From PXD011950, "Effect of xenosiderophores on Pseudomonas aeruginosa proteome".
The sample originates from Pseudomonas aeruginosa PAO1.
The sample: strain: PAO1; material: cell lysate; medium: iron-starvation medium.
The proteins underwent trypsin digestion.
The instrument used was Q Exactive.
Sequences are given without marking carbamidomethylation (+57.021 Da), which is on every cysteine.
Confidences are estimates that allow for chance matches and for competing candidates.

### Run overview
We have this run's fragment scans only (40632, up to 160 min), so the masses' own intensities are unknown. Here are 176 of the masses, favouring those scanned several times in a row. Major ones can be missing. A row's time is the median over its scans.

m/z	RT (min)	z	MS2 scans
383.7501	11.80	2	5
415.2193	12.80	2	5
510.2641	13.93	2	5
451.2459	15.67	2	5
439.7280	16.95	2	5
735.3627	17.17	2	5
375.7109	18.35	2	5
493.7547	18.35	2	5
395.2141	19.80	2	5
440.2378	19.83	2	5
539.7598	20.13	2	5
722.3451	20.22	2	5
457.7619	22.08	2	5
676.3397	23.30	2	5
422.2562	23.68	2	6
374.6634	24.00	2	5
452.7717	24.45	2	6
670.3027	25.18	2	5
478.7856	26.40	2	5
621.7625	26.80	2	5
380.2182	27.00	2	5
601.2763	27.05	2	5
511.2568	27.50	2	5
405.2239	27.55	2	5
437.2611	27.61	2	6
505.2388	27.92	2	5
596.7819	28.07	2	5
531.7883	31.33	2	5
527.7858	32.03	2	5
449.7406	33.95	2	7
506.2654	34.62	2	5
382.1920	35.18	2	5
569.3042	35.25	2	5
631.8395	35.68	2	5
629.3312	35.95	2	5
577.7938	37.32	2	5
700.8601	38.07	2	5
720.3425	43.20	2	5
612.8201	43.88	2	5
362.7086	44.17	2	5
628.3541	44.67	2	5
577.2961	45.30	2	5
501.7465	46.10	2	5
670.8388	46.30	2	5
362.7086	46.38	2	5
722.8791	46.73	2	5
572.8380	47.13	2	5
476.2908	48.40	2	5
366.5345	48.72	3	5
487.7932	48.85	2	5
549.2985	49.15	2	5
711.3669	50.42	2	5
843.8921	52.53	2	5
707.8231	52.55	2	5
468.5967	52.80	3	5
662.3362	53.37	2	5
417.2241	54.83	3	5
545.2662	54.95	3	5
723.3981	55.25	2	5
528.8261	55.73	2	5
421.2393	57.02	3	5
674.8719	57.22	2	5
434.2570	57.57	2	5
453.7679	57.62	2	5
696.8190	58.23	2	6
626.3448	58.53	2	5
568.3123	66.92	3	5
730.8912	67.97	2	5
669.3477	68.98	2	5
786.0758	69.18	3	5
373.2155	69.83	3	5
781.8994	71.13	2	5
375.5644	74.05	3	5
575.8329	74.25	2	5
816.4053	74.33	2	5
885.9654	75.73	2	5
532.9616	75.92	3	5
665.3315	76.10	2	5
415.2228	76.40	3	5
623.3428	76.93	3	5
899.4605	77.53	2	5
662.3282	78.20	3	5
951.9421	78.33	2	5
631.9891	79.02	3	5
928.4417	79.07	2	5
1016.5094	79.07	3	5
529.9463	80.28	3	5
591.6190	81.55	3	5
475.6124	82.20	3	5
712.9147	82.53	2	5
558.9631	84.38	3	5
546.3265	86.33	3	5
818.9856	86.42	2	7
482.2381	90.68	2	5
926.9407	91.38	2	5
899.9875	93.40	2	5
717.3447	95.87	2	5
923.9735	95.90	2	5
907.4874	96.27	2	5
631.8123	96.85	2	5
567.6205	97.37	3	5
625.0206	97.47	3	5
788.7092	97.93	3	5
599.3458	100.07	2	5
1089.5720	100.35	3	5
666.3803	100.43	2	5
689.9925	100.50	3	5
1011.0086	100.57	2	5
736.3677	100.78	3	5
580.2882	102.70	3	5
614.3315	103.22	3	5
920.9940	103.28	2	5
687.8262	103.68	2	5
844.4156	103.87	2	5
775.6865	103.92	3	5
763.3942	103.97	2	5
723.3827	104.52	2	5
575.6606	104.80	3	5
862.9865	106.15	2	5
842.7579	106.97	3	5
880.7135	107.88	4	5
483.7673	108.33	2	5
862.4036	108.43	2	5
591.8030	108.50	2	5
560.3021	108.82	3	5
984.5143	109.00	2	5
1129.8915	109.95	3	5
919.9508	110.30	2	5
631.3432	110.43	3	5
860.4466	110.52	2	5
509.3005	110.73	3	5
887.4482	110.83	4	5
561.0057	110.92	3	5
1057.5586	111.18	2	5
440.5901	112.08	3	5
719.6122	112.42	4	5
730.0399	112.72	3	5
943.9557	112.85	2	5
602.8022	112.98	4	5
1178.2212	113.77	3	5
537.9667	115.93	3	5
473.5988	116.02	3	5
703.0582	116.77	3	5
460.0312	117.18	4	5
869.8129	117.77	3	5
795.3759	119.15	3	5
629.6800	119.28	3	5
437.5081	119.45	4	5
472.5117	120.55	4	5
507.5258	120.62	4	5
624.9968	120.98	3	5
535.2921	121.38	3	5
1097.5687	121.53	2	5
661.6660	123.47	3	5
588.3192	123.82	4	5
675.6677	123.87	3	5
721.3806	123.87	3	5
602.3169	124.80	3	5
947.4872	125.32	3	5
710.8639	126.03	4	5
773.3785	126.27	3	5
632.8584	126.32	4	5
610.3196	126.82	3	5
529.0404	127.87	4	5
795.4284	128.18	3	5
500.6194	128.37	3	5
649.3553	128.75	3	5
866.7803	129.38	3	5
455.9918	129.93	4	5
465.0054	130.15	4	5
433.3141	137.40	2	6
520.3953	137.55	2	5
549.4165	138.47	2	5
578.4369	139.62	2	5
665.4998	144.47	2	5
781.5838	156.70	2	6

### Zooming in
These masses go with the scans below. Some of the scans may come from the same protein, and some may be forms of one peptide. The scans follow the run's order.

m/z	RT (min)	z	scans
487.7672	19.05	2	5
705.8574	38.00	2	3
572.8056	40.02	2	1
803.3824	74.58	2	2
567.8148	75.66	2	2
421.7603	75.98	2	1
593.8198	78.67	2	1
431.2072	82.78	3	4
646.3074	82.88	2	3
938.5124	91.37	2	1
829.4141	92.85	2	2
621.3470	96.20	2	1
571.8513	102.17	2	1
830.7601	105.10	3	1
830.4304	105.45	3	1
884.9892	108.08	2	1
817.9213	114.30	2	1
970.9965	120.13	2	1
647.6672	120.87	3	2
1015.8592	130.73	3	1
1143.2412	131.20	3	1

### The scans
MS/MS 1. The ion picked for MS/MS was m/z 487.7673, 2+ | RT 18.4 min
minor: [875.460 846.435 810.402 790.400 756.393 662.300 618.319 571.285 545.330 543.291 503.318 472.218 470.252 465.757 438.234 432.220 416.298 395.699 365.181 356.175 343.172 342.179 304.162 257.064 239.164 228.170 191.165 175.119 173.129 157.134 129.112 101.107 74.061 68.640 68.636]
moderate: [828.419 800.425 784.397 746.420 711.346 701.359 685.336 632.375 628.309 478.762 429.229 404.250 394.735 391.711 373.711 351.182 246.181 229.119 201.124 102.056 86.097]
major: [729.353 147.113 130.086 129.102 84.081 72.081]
Best candidate: ADREVGTVK - confident, 99%
Peak identities: 147.113: y1 | 246.181: y2 | 404.250: y4 | 503.318: y5 | 394.735: y7++ | 343.172: b3 | 472.218: b4 | 571.285: b5 | 628.309: b6 | 729.353: b7 | 365.181: b7++ | 828.419: b8 | 129.102: y1-H2O | 130.086: y1-NH3 | 228.170: y2-H2O | 711.346: b7-H2O | 356.175: b7-H2O++ | 810.402: b8-H2O | 543.291: a5 | 701.359: a7 | 800.425: a8 | 478.762: p-H2O++ | 173.129: int(TV-CO) | 201.124: int(TV) | 229.119: int(EV) | 72.081: imm(V) | 74.061: imm(T) | 84.081: imm(K-NH3) | 101.107: imm(K) | 102.056: imm(E) | 129.112: imm(R)

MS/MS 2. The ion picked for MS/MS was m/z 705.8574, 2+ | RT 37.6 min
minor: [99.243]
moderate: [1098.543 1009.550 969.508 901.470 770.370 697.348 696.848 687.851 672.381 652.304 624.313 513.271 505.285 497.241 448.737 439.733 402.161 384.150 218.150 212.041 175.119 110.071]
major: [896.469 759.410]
Best candidate: GGSEAIHSNQAIAR - fairly confident, 90%
Peak identities: 175.119: y1 | 672.381: y6 | 759.410: y7 | 896.469: y8 | 448.737: y8++ | 1009.550: y9 | 505.285: y9++ | 402.161: b5 | 652.304: b7 | 439.733: y8-H2O++ | 384.150: b5-H2O | 497.241: b6-H2O | 624.313: a7 | 696.848: p-H2O++ | 697.348: p-NH3++ | 110.071: imm(H)

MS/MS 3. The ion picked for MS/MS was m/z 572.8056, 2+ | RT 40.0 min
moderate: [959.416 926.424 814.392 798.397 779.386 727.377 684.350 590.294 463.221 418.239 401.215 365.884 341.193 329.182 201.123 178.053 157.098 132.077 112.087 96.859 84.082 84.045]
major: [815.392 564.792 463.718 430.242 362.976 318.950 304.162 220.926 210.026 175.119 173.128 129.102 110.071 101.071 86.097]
Best candidate: GVELRGDAATR - fairly confident, 85%
Peak identities: 175.119: y1 | 418.239: y4 | 590.294: y6 | 430.242: y8++ | 157.098: b2 | 727.377: b7 | 401.215: y4-NH3 | 129.102: a2 | 84.045: imm(E-H2O) | 86.097: imm(L/I) | 112.087: imm(R-NH3)

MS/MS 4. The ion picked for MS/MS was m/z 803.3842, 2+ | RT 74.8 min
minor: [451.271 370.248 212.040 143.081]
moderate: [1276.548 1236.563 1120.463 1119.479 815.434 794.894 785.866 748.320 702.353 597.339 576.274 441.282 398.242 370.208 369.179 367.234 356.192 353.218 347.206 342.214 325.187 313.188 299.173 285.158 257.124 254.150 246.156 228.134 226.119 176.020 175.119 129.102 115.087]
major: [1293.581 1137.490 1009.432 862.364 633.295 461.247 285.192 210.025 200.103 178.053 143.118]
Best candidate: AAGIGVQFNDGDNTAR - confident, 99%
Peak identities: 175.119: y1 | 246.156: y2 | 347.206: y3 | 461.247: y4 | 576.274: y5 | 633.295: y6 | 748.320: y7 | 862.364: y8 | 1009.432: y9 | 1137.490: y10 | 1236.563: y11 | 1293.581: y12 | 143.081: b2 | 200.103: b3 | 313.188: b4 | 370.208: b5 | 597.339: b7 | 1119.479: y10-H2O | 1120.463: y10-NH3 | 1276.548: y12-NH3 | 115.087: a2 | 285.192: a4 | 342.214: a5 | 228.134: int(VQ) | 299.173: int(AGIG) | 398.242: int(IGVQ)

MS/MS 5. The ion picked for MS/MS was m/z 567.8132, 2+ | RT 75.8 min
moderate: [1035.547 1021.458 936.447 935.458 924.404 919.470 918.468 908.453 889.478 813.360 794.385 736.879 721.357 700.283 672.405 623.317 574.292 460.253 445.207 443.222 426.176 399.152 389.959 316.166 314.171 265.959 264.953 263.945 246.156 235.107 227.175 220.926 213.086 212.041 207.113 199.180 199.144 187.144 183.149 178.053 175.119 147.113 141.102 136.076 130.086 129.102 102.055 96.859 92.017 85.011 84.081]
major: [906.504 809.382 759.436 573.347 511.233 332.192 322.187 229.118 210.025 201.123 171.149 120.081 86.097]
Best candidate: VEFSVIQGQK - confident, 99%
Peak identities: 147.113: y1 | 332.192: y3 | 460.253: y4 | 672.405: y6 | 759.436: y7 | 906.504: y8 | 1035.547: y9 | 229.118: b2 | 129.102: y1-H2O | 130.086: y1-NH3 | 443.222: y4-NH3 | 889.478: y8-NH3 | 445.207: b4-H2O | 201.123: a2 | 207.113: int(FS-CO) | 235.107: int(FS) | 84.081: imm(K-NH3) | 86.097: imm(L/I) | 102.055: imm(E) | 120.081: imm(F)

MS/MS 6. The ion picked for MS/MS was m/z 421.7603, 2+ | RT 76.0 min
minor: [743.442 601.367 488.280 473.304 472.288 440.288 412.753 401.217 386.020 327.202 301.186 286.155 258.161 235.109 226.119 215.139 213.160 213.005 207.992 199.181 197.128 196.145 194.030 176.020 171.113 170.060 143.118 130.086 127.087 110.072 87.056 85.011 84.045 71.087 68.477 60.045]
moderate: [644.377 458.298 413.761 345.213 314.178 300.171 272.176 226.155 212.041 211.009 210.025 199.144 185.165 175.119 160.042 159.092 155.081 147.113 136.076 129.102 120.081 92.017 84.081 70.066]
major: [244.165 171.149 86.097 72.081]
Best candidate: VVWITPK - confident, 99%
Peak identities: 147.113: y1 | 244.165: y2 | 345.213: y3 | 458.298: y4 | 644.377: y5 | 743.442: y6 | 199.144: b2 | 129.102: y1-H2O | 130.086: y1-NH3 | 226.155: y2-H2O | 327.202: y3-H2O | 440.288: y4-H2O | 314.178: y5-NH3++ | 171.149: a2 | 412.753: p-H2O++ | 197.128: int(IT-H2O) | 215.139: int(IT) | 258.161: int(VW-CO) | 272.176: int(WI-CO) | 286.155: int(VW) | 300.171: int(WI) | 401.217: int(WIT) | 70.066: imm(P) | 72.081: imm(V) | 84.081: imm(K-NH3) | 86.097: imm(L/I) | 159.092: imm(W)

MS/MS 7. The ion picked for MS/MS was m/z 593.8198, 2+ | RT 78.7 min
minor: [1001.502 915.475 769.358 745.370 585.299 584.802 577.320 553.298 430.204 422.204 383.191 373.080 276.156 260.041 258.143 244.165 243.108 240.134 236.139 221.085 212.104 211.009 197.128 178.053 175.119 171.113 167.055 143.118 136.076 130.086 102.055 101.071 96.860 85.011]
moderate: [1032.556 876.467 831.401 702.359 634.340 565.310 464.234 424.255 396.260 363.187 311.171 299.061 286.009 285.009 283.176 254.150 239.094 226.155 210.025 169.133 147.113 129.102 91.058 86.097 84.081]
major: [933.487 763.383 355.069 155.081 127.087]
Best candidate: GPVGLEGLTSEK - confident, 99%
Peak identities: 147.113: y1 | 276.156: y2 | 363.187: y3 | 464.234: y4 | 577.320: y5 | 634.340: y6 | 763.383: y7 | 876.467: y8 | 933.487: y9 | 1032.556: y10 | 565.310: y11++ | 155.081: b2 | 254.150: b3 | 311.171: b4 | 424.255: b5 | 553.298: b6 | 129.102: y1-H2O | 130.086: y1-NH3 | 258.143: y2-H2O | 745.370: y7-H2O | 915.475: y9-H2O | 236.139: b3-H2O | 127.087: a2 | 226.155: a3 | 283.176: a4 | 396.260: a5 | 585.299: p-NH3++ | 143.118: int(GL-CO) | 169.133: int(PV-CO) | 171.113: int(GL) | 197.128: int(PV) | 84.081: imm(K-NH3) | 86.097: imm(L/I) | 102.055: imm(E)

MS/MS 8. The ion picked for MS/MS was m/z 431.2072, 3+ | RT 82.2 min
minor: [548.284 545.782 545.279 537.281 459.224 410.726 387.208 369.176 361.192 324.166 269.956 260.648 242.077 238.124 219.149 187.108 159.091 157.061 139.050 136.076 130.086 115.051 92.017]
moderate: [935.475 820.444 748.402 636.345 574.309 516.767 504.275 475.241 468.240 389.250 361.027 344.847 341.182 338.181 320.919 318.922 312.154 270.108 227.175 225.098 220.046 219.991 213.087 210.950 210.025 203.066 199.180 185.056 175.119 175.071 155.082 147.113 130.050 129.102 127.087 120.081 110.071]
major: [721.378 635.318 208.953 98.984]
Best candidate: DSGPDVFVHYR - confident, 99%
Peak identities: 175.119: y1 | 338.181: y2 | 475.241: y3 | 238.124: y3++ | 574.309: y4 | 721.378: y5 | 361.192: y5++ | 820.444: y6 | 410.726: y6++ | 935.475: y7 | 468.240: y7++ | 516.767: y8++ | 344.847: y8+++ | 545.279: y9++ | 203.066: b2 | 185.056: b2-H2O | 242.077: b3-H2O | 175.071: a2 | 270.108: int(GPD) | 312.154: int(PDV) | 369.176: int(GPDV) | 459.224: int(PDVF) | 110.071: imm(H) | 120.081: imm(F) | 136.076: imm(Y) | 545.782: y9++ 13C

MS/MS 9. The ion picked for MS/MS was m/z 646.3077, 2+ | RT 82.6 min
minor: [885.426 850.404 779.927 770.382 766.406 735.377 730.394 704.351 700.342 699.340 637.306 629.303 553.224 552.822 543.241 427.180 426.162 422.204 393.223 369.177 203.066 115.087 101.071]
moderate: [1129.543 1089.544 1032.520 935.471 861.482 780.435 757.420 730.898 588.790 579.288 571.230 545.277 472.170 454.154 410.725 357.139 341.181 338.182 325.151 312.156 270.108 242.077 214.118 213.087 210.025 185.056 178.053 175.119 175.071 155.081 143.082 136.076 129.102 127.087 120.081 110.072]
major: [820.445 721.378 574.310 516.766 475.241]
The same neutral mass as scan 8, at another charge and at about the same time. Shared peaks include scan 8's y3, y4, y5, y6, y6++, y7, y8++ and y9++.
Best candidate: DSGPDVFVHYR - confident, 99%
Peak identities: 175.119: y1 | 338.182: y2 | 475.241: y3 | 574.310: y4 | 721.378: y5 | 820.445: y6 | 410.725: y6++ | 935.471: y7 | 1032.520: y8 | 516.766: y8++ | 1089.544: y9 | 545.277: y9++ | 588.790: y10++ | 203.066: b2 | 357.139: b4 | 472.170: b5 | 571.230: b6 | 704.351: y5-NH3 | 185.056: b2-H2O | 242.077: b3-H2O | 454.154: b5-H2O | 553.224: b6-H2O | 175.071: a2 | 543.241: a6 | 637.306: p-H2O++ | 127.087: int(GP-CO) | 155.081: int(GP) | 213.087: int(PD) | 270.108: int(GPD) | 312.156: int(PDV) | 369.177: int(GPDV) | 110.072: imm(H) | 120.081: imm(F) | 136.076: imm(Y)

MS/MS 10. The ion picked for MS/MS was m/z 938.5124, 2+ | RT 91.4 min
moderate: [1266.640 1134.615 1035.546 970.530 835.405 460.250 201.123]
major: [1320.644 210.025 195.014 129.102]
Best candidate: SLVEGQKVEFSVIQGQK - fairly confident, 90%
Peak identities: 460.250: y4 | 1035.546: y9 | 1134.615: y10 | 201.123: b2 | 129.102: y1-H2O

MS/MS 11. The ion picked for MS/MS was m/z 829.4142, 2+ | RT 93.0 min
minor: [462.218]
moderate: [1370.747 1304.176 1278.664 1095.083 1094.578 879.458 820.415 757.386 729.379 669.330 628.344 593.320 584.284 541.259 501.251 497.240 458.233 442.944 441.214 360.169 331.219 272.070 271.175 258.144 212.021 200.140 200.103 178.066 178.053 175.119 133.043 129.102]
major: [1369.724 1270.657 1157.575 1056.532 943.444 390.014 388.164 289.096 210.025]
Best candidate: CQVITLGEEVAGPER - confident, 99%
Peak identities: 175.119: y1 | 458.233: y4 | 628.344: y6 | 757.386: y7 | 943.444: y9 | 1056.532: y10 | 1157.575: y11 | 1270.657: y12 | 1369.724: y13 | 289.096: b2 | 388.164: b3 | 501.251: b4 | 441.214: y4-NH3 | 272.070: b2-NH3 | 584.284: b5-H2O | 133.043: a1 | 360.169: a3 | 820.415: p-H2O++

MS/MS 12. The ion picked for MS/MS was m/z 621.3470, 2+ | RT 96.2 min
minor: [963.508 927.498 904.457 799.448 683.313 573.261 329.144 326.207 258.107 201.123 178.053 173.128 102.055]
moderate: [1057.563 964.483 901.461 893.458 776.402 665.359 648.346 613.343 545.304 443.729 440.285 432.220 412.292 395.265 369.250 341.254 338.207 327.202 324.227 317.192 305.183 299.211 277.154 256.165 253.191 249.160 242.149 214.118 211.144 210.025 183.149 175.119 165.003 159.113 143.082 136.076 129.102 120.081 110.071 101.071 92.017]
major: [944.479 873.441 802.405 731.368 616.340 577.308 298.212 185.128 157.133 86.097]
Best candidate: ALLAAADALDAAR - confident, 99%
Peak identities: 175.119: y1 | 317.192: y3 | 432.220: y4 | 545.304: y5 | 616.340: y6 | 731.368: y7 | 802.405: y8 | 873.441: y9 | 944.479: y10 | 1057.563: y11 | 185.128: b2 | 298.212: b3 | 369.250: b4 | 440.285: b5 | 577.308: y12-NH3++ | 157.133: a2 | 341.254: a4 | 412.292: a5 | 143.082: int(AA) | 214.118: int(AAA) | 256.165: int(LAA) | 258.107: int(AAD) | 327.202: int(LAAA) | 329.144: int(AAAD) | 86.097: imm(L/I)

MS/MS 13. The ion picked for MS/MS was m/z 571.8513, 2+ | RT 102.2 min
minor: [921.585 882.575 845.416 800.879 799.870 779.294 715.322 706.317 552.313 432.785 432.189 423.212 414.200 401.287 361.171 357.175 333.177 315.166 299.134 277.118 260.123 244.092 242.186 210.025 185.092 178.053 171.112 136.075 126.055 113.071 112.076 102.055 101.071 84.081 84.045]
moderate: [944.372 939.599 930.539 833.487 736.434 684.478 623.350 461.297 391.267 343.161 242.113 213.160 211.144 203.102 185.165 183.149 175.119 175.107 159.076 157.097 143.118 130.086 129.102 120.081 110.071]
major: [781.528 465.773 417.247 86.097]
Best candidate: VLPPLATIYR - fairly confident, 95%
Peak identities: 175.119: y1 | 552.313: y4 | 623.350: y5 | 736.434: y6 | 833.487: y7 | 417.247: y7++ | 930.539: y8 | 465.773: y8++ | 213.160: b2 | 185.165: a2 | 183.149: int(LP-CO) | 211.144: int(LP) | 86.097: imm(L/I) | 136.075: imm(Y)
Probable co-eluting peptide: TTGTPIGLLIR (2+, m/z 571.35): 203.102: b2 | 260.123: b3 | 361.171: b4 | 401.287: y3 | 684.478: y6 | 781.528: y7 | 882.575: y8 | 939.599: y9

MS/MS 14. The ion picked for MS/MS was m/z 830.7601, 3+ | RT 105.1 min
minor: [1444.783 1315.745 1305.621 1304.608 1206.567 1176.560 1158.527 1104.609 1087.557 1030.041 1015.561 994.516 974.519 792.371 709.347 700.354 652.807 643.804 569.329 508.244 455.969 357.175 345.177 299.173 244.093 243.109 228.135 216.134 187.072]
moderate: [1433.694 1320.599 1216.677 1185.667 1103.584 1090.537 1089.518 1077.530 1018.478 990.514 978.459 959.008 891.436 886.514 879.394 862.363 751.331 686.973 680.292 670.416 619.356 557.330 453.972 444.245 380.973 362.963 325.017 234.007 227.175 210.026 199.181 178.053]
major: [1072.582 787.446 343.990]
Best candidate: TSSSSDRSPLASQLGEVPAPLYAR isolated at M+1 - fairly confident, 90%
Peak identities: 619.356: y5 | 787.446: y7 | 886.514: y8 | 1015.561: y9 | 1072.582: y10 | 1185.667: y11 | 1018.478: b10 | 1089.518: b11 | 1176.560: b12 | 1304.608: b13 | 652.807: b13++ | 709.347: b14++ | 1158.527: b12-H2O | 643.804: b13-H2O++ | 891.436: b18-H2O++ | 299.173: int(QLG) | 1305.621: b13 13C

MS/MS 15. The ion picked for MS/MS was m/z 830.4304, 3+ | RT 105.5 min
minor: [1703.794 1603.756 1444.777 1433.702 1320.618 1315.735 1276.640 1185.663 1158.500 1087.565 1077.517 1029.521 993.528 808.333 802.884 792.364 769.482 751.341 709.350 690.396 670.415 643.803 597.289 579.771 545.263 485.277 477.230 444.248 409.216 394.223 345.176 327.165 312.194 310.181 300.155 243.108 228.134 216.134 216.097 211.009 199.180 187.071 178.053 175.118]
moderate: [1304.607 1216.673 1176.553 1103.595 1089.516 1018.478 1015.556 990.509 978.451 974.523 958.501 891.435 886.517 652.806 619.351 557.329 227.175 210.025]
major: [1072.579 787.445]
Best candidate: TSSSSDRSPLASQLGEVPAPLYAR - confident, 99%
Peak identities: 175.118: y1 | 409.216: y3 | 619.351: y5 | 310.181: y5++ | 690.396: y6 | 787.445: y7 | 394.223: y7++ | 886.517: y8 | 1015.556: y9 | 1072.579: y10 | 1185.663: y11 | 1018.478: b10 | 1089.516: b11 | 545.263: b11++ | 1176.553: b12 | 1304.607: b13 | 652.806: b13++ | 709.350: b14++ | 1603.756: b16 | 579.771: b12-H2O++ | 643.803: b13-H2O++ | 891.435: b18-H2O++ | 187.071: int(GE) | 216.097: int(SQ) | 300.155: int(LGE)

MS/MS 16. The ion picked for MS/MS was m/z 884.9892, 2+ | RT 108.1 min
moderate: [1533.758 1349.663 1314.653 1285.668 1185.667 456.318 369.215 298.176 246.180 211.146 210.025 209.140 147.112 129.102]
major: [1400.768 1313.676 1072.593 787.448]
Relative to scan 15, this peptide measures about 720.31 Da lighter. The peaks in common include scan 15's y7, y10 and y11. Moved by the same mass: that scan's b10 to 298.176 (b3 here), b11 to 369.215 (b4 here).
Best candidate: SPLASQLGEVPAPLYAR - fairly confident, 85%
Peak identities: 787.448: y7 | 1072.593: y10 | 1185.667: y11 | 1400.768: y13 | 298.176: b3 | 369.215: b4 | 211.146: int(PL)

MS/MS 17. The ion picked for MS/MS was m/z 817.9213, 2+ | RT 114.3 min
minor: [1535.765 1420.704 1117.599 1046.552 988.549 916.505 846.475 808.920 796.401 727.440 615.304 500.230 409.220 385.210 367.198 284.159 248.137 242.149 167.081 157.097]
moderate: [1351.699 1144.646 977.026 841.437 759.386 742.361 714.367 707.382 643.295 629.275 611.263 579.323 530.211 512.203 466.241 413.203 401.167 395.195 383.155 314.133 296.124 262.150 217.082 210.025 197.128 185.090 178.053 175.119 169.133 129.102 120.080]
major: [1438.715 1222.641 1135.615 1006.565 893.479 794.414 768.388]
Best candidate: VPSESELVSQLGFSR - confident, 99%
Peak identities: 175.119: y1 | 262.150: y2 | 409.220: y3 | 466.241: y4 | 579.323: y5 | 707.382: y6 | 794.414: y7 | 893.479: y8 | 1006.565: y9 | 1135.615: y10 | 1222.641: y11 | 1438.715: y13 | 1535.765: y14 | 768.388: y14++ | 197.128: b2 | 284.159: b3 | 413.203: b4 | 500.230: b5 | 629.275: b6 | 742.361: b7 | 841.437: b8 | 988.549: y9-H2O | 1117.599: y10-H2O | 1420.704: y13-H2O | 759.386: y14-H2O++ | 395.195: b4-H2O | 611.263: b6-H2O | 169.133: a2 | 385.210: a4 | 714.367: a7 | 808.920: p-H2O++ | 157.097: int(PS-CO) | 167.081: int(PS-H2O) | 185.090: int(PS) | 217.082: int(SE) | 242.149: int(QL) | 296.124: int(PSE-H2O) | 314.133: int(PSE) | 401.167: int(PSES) | 530.211: int(PSESE) | 643.295: int(PSESEL) | 120.080: imm(F)

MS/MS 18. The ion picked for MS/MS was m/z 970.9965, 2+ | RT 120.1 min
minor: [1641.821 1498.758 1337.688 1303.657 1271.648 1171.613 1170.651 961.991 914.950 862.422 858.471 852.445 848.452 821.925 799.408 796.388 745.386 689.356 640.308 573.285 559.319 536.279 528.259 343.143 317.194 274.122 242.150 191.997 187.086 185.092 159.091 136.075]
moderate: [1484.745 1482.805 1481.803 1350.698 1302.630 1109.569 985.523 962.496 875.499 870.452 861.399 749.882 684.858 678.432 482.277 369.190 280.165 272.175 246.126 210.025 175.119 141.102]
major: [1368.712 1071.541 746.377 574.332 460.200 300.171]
Best candidate: GQSALFEVHNIADEIAAR - confident, 99%
Peak identities: 175.119: y1 | 317.194: y3 | 559.319: y5 | 745.386: y7 | 858.471: y8 | 1109.569: y10 | 1337.688: y12 | 1484.745: y13 | 799.408: y14++ | 300.171: y3-NH3 | 961.991: p-H2O++ | 962.496: p-NH3++

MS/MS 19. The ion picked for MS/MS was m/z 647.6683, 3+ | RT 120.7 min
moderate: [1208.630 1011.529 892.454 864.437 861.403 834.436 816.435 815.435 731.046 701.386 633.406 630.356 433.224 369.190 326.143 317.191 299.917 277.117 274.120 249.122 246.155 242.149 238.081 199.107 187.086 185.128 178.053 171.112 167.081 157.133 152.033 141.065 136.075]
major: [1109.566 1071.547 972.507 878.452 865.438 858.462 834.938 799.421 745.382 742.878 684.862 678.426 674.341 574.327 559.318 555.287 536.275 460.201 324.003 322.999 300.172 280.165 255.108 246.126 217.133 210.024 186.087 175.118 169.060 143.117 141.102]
Same neutral mass as scan 18, in a different charge state. The peaks in common include that scan's y1, y3, y5, y7, y8, y10 and y14++.
Best candidate: GQSALFEVHNIADEIAAR - confident, 99%
Peak identities: 175.118: y1 | 246.155: y2 | 317.191: y3 | 559.318: y5 | 280.165: y5++ | 674.341: y6 | 745.382: y7 | 858.462: y8 | 972.507: y9 | 1109.566: y10 | 555.287: y10++ | 1208.630: y11 | 742.878: y13++ | 799.421: y14++ | 834.938: y15++ | 878.452: y16++ | 186.087: b2 | 169.060: b2-NH3 | 255.108: b3-H2O | 326.143: b4-H2O | 157.133: int(AL-CO) | 185.128: int(AL) | 249.122: int(FE-CO) | 277.117: int(FE)

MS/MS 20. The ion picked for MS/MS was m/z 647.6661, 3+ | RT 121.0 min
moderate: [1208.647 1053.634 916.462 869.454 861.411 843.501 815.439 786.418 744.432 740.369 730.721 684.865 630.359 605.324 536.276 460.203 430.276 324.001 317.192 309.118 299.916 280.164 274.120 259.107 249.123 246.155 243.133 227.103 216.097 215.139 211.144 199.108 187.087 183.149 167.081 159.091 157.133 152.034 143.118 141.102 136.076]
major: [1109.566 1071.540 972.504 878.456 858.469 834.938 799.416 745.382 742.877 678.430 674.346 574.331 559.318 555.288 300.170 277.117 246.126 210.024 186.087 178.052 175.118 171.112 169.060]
The same neutral mass as scan 18, at another charge. Recurring here: scan 18's y1, y3, y5, y7, y8, y10 and y14++.
Best candidate: GQSALFEVHNIADEIAAR - confident, 99%
Peak identities: 175.118: y1 | 246.155: y2 | 317.192: y3 | 430.276: y4 | 559.318: y5 | 280.164: y5++ | 674.346: y6 | 745.382: y7 | 858.469: y8 | 972.504: y9 | 1109.566: y10 | 555.288: y10++ | 742.877: y13++ | 799.416: y14++ | 834.938: y15++ | 878.456: y16++ | 186.087: b2 | 300.170: y3-NH3 | 869.454: y16-H2O++ | 169.060: b2-NH3 | 215.139: int(EI-CO) | 216.097: int(QS) | 243.133: int(EI) | 249.123: int(FE-CO) | 259.107: int(FE-H2O) | 277.117: int(FE)

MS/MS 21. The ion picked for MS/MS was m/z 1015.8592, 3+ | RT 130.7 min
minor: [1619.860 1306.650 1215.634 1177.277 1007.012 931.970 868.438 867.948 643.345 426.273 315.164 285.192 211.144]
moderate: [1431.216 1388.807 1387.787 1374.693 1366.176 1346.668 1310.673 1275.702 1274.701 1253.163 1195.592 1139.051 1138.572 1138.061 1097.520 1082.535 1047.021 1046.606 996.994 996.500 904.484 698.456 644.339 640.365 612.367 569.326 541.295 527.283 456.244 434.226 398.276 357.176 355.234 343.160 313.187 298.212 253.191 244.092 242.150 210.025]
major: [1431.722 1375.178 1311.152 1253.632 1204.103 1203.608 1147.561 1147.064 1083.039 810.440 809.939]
Best candidate: ALLGADVLEATEEDWRTEYNAPILSIR - confident, 99%
Peak identities: 698.456: y6 | 1046.606: y9 | 809.939: y13++ | 931.970: y15++ | 996.500: y16++ | 1047.021: y17++ | 1082.535: y18++ | 1147.064: y19++ | 1203.608: y20++ | 1310.673: y22++ | 1374.693: y24++ | 1431.216: y25++ | 298.212: b3 | 355.234: b4 | 426.273: b5 | 541.295: b6 | 640.365: b7 | 1139.051: b20++ | 1138.061: y19-H2O++ | 1366.176: y24-NH3++ | 398.276: a5 | 242.150: int(LGA) | 244.092: int(GAD) | 343.160: int(GADV) | 357.176: int(LGAD) | 810.440: y13++ 13C | 996.994: y16++ 13C | 1083.039: y18++ 13C | 1138.572: y19-H2O++ 13C | 1147.561: y19++ 13C

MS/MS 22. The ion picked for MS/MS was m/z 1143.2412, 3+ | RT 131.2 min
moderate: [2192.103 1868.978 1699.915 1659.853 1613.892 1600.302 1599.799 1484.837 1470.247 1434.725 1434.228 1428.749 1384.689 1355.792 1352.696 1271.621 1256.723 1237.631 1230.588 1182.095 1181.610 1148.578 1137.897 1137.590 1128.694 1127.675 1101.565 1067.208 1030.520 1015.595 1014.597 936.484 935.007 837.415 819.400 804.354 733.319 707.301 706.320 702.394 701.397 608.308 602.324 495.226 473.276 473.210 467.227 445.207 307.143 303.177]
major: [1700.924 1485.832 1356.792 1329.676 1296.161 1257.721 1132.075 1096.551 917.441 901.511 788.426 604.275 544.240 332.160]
Best candidate: QTPYAYLTQVAPLTEGEHVVEAILAEPAECK - confident, 99%
Peak identities: 307.143: y2 | 604.275: y5 | 733.319: y6 | 804.354: y7 | 917.441: y8 | 1030.520: y9 | 1101.565: y10 | 1230.588: y11 | 1329.676: y12 | 1428.749: y13 | 2192.103: y20 | 1096.551: y20++ | 1132.075: y21++ | 1181.610: y22++ | 1296.161: y24++ | 1352.696: y25++ | 1434.228: y26++ | 1599.799: y29++ | 837.415: b7 | 473.210: b4-NH3 | 544.240: b5-NH3 | 706.320: b6-H2O | 707.301: b6-NH3 | 819.400: b7-H2O | 1148.578: b10-NH3 | 1659.853: b15-NH3 | 332.160: int(PYA) | 495.226: int(PYAY) | 608.308: int(PYAYL) | 1434.725: y26++ 13C | 1600.302: y29++ 13C
Probable co-eluting peptide: MDLGPASQEVELLLSVEGIRQ (2+, m/z 1142.60): 303.177: y2 | 602.324: y5 | 701.397: y6 | 788.426: y7 | 901.511: y8 | 1014.597: y9 | 1127.675: y10 | 1256.723: y11 | 1355.792: y12 | 1484.837: y13 | 1699.915: y15

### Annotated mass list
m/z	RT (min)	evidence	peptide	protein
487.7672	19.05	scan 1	ADREVGTVK	Probable cold-shock protein (Q9I4H8)
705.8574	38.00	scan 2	GGSEAIHSNQAIAR	proA
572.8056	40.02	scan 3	GVELRGDAATR	proA
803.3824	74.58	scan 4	AAGIGVQFNDGDNTAR	pilZ
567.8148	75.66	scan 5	VEFSVIQGQK	Probable cold-shock protein (Q9I4H8)
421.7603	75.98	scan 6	VVWITPK	pilZ
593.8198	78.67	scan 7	GPVGLEGLTSEK	proA
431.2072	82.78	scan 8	DSGPDVFVHYR	Probable cold-shock protein (Q9I4H8)
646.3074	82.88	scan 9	DSGPDVFVHYR	Probable cold-shock protein (Q9I4H8)
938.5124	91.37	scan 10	SLVEGQKVEFSVIQGQK	Probable cold-shock protein (Q9I4H8)
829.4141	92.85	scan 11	CQVITLGEEVAGPER	hutC
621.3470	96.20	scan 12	ALLAAADALDAAR	proA
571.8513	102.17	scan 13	VLPPLATIYR	proA
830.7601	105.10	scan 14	TSSSSDRSPLASQLGEVPAPLYAR isolated at M+1	hutC
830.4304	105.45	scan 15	TSSSSDRSPLASQLGEVPAPLYAR	hutC
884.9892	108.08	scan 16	SPLASQLGEVPAPLYAR	hutC
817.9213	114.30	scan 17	VPSESELVSQLGFSR	hutC
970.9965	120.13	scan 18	GQSALFEVHNIADEIAAR	hutC
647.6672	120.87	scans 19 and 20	GQSALFEVHNIADEIAAR	hutC
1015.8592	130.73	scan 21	ALLGADVLEATEEDWRTEYNAPILSIR	proA
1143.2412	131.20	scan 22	QTPYAYLTQVAPLTEGEHVVEAILAEPAECK	hutC

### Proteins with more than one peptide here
- Scans 1, 5, 8, 9 and 10: 4 peptides of Probable cold-shock protein (PA1159, Q9I4H8). These scans cover residues 2-10, 24-34 and 43-59 of its 69 residues.
- Scans 2, 3, 7, 12, 13 and 21: 6 peptides of Gamma-glutamyl phosphate reductase (proA, Q9HX20). These scans cover residues 34-46, 151-164, 276-285, 288-325 and 399-410 of its 421 residues.
- Scans 4 and 6: 2 peptides of Type 4 fimbrial biogenesis protein PilZ (pilZ, G3XCZ3). These scans cover residues 70-76 and 83-98 of its 118 residues.
- Scans 11, 14, 15, 16, 17, 18, 19, 20 and 22: 6 peptides of Histidine utilization repressor (hutC, Q9HU78). These scans cover residues 2-25, 45-59, 90-107, 113-127 and 176-206 of its 250 residues.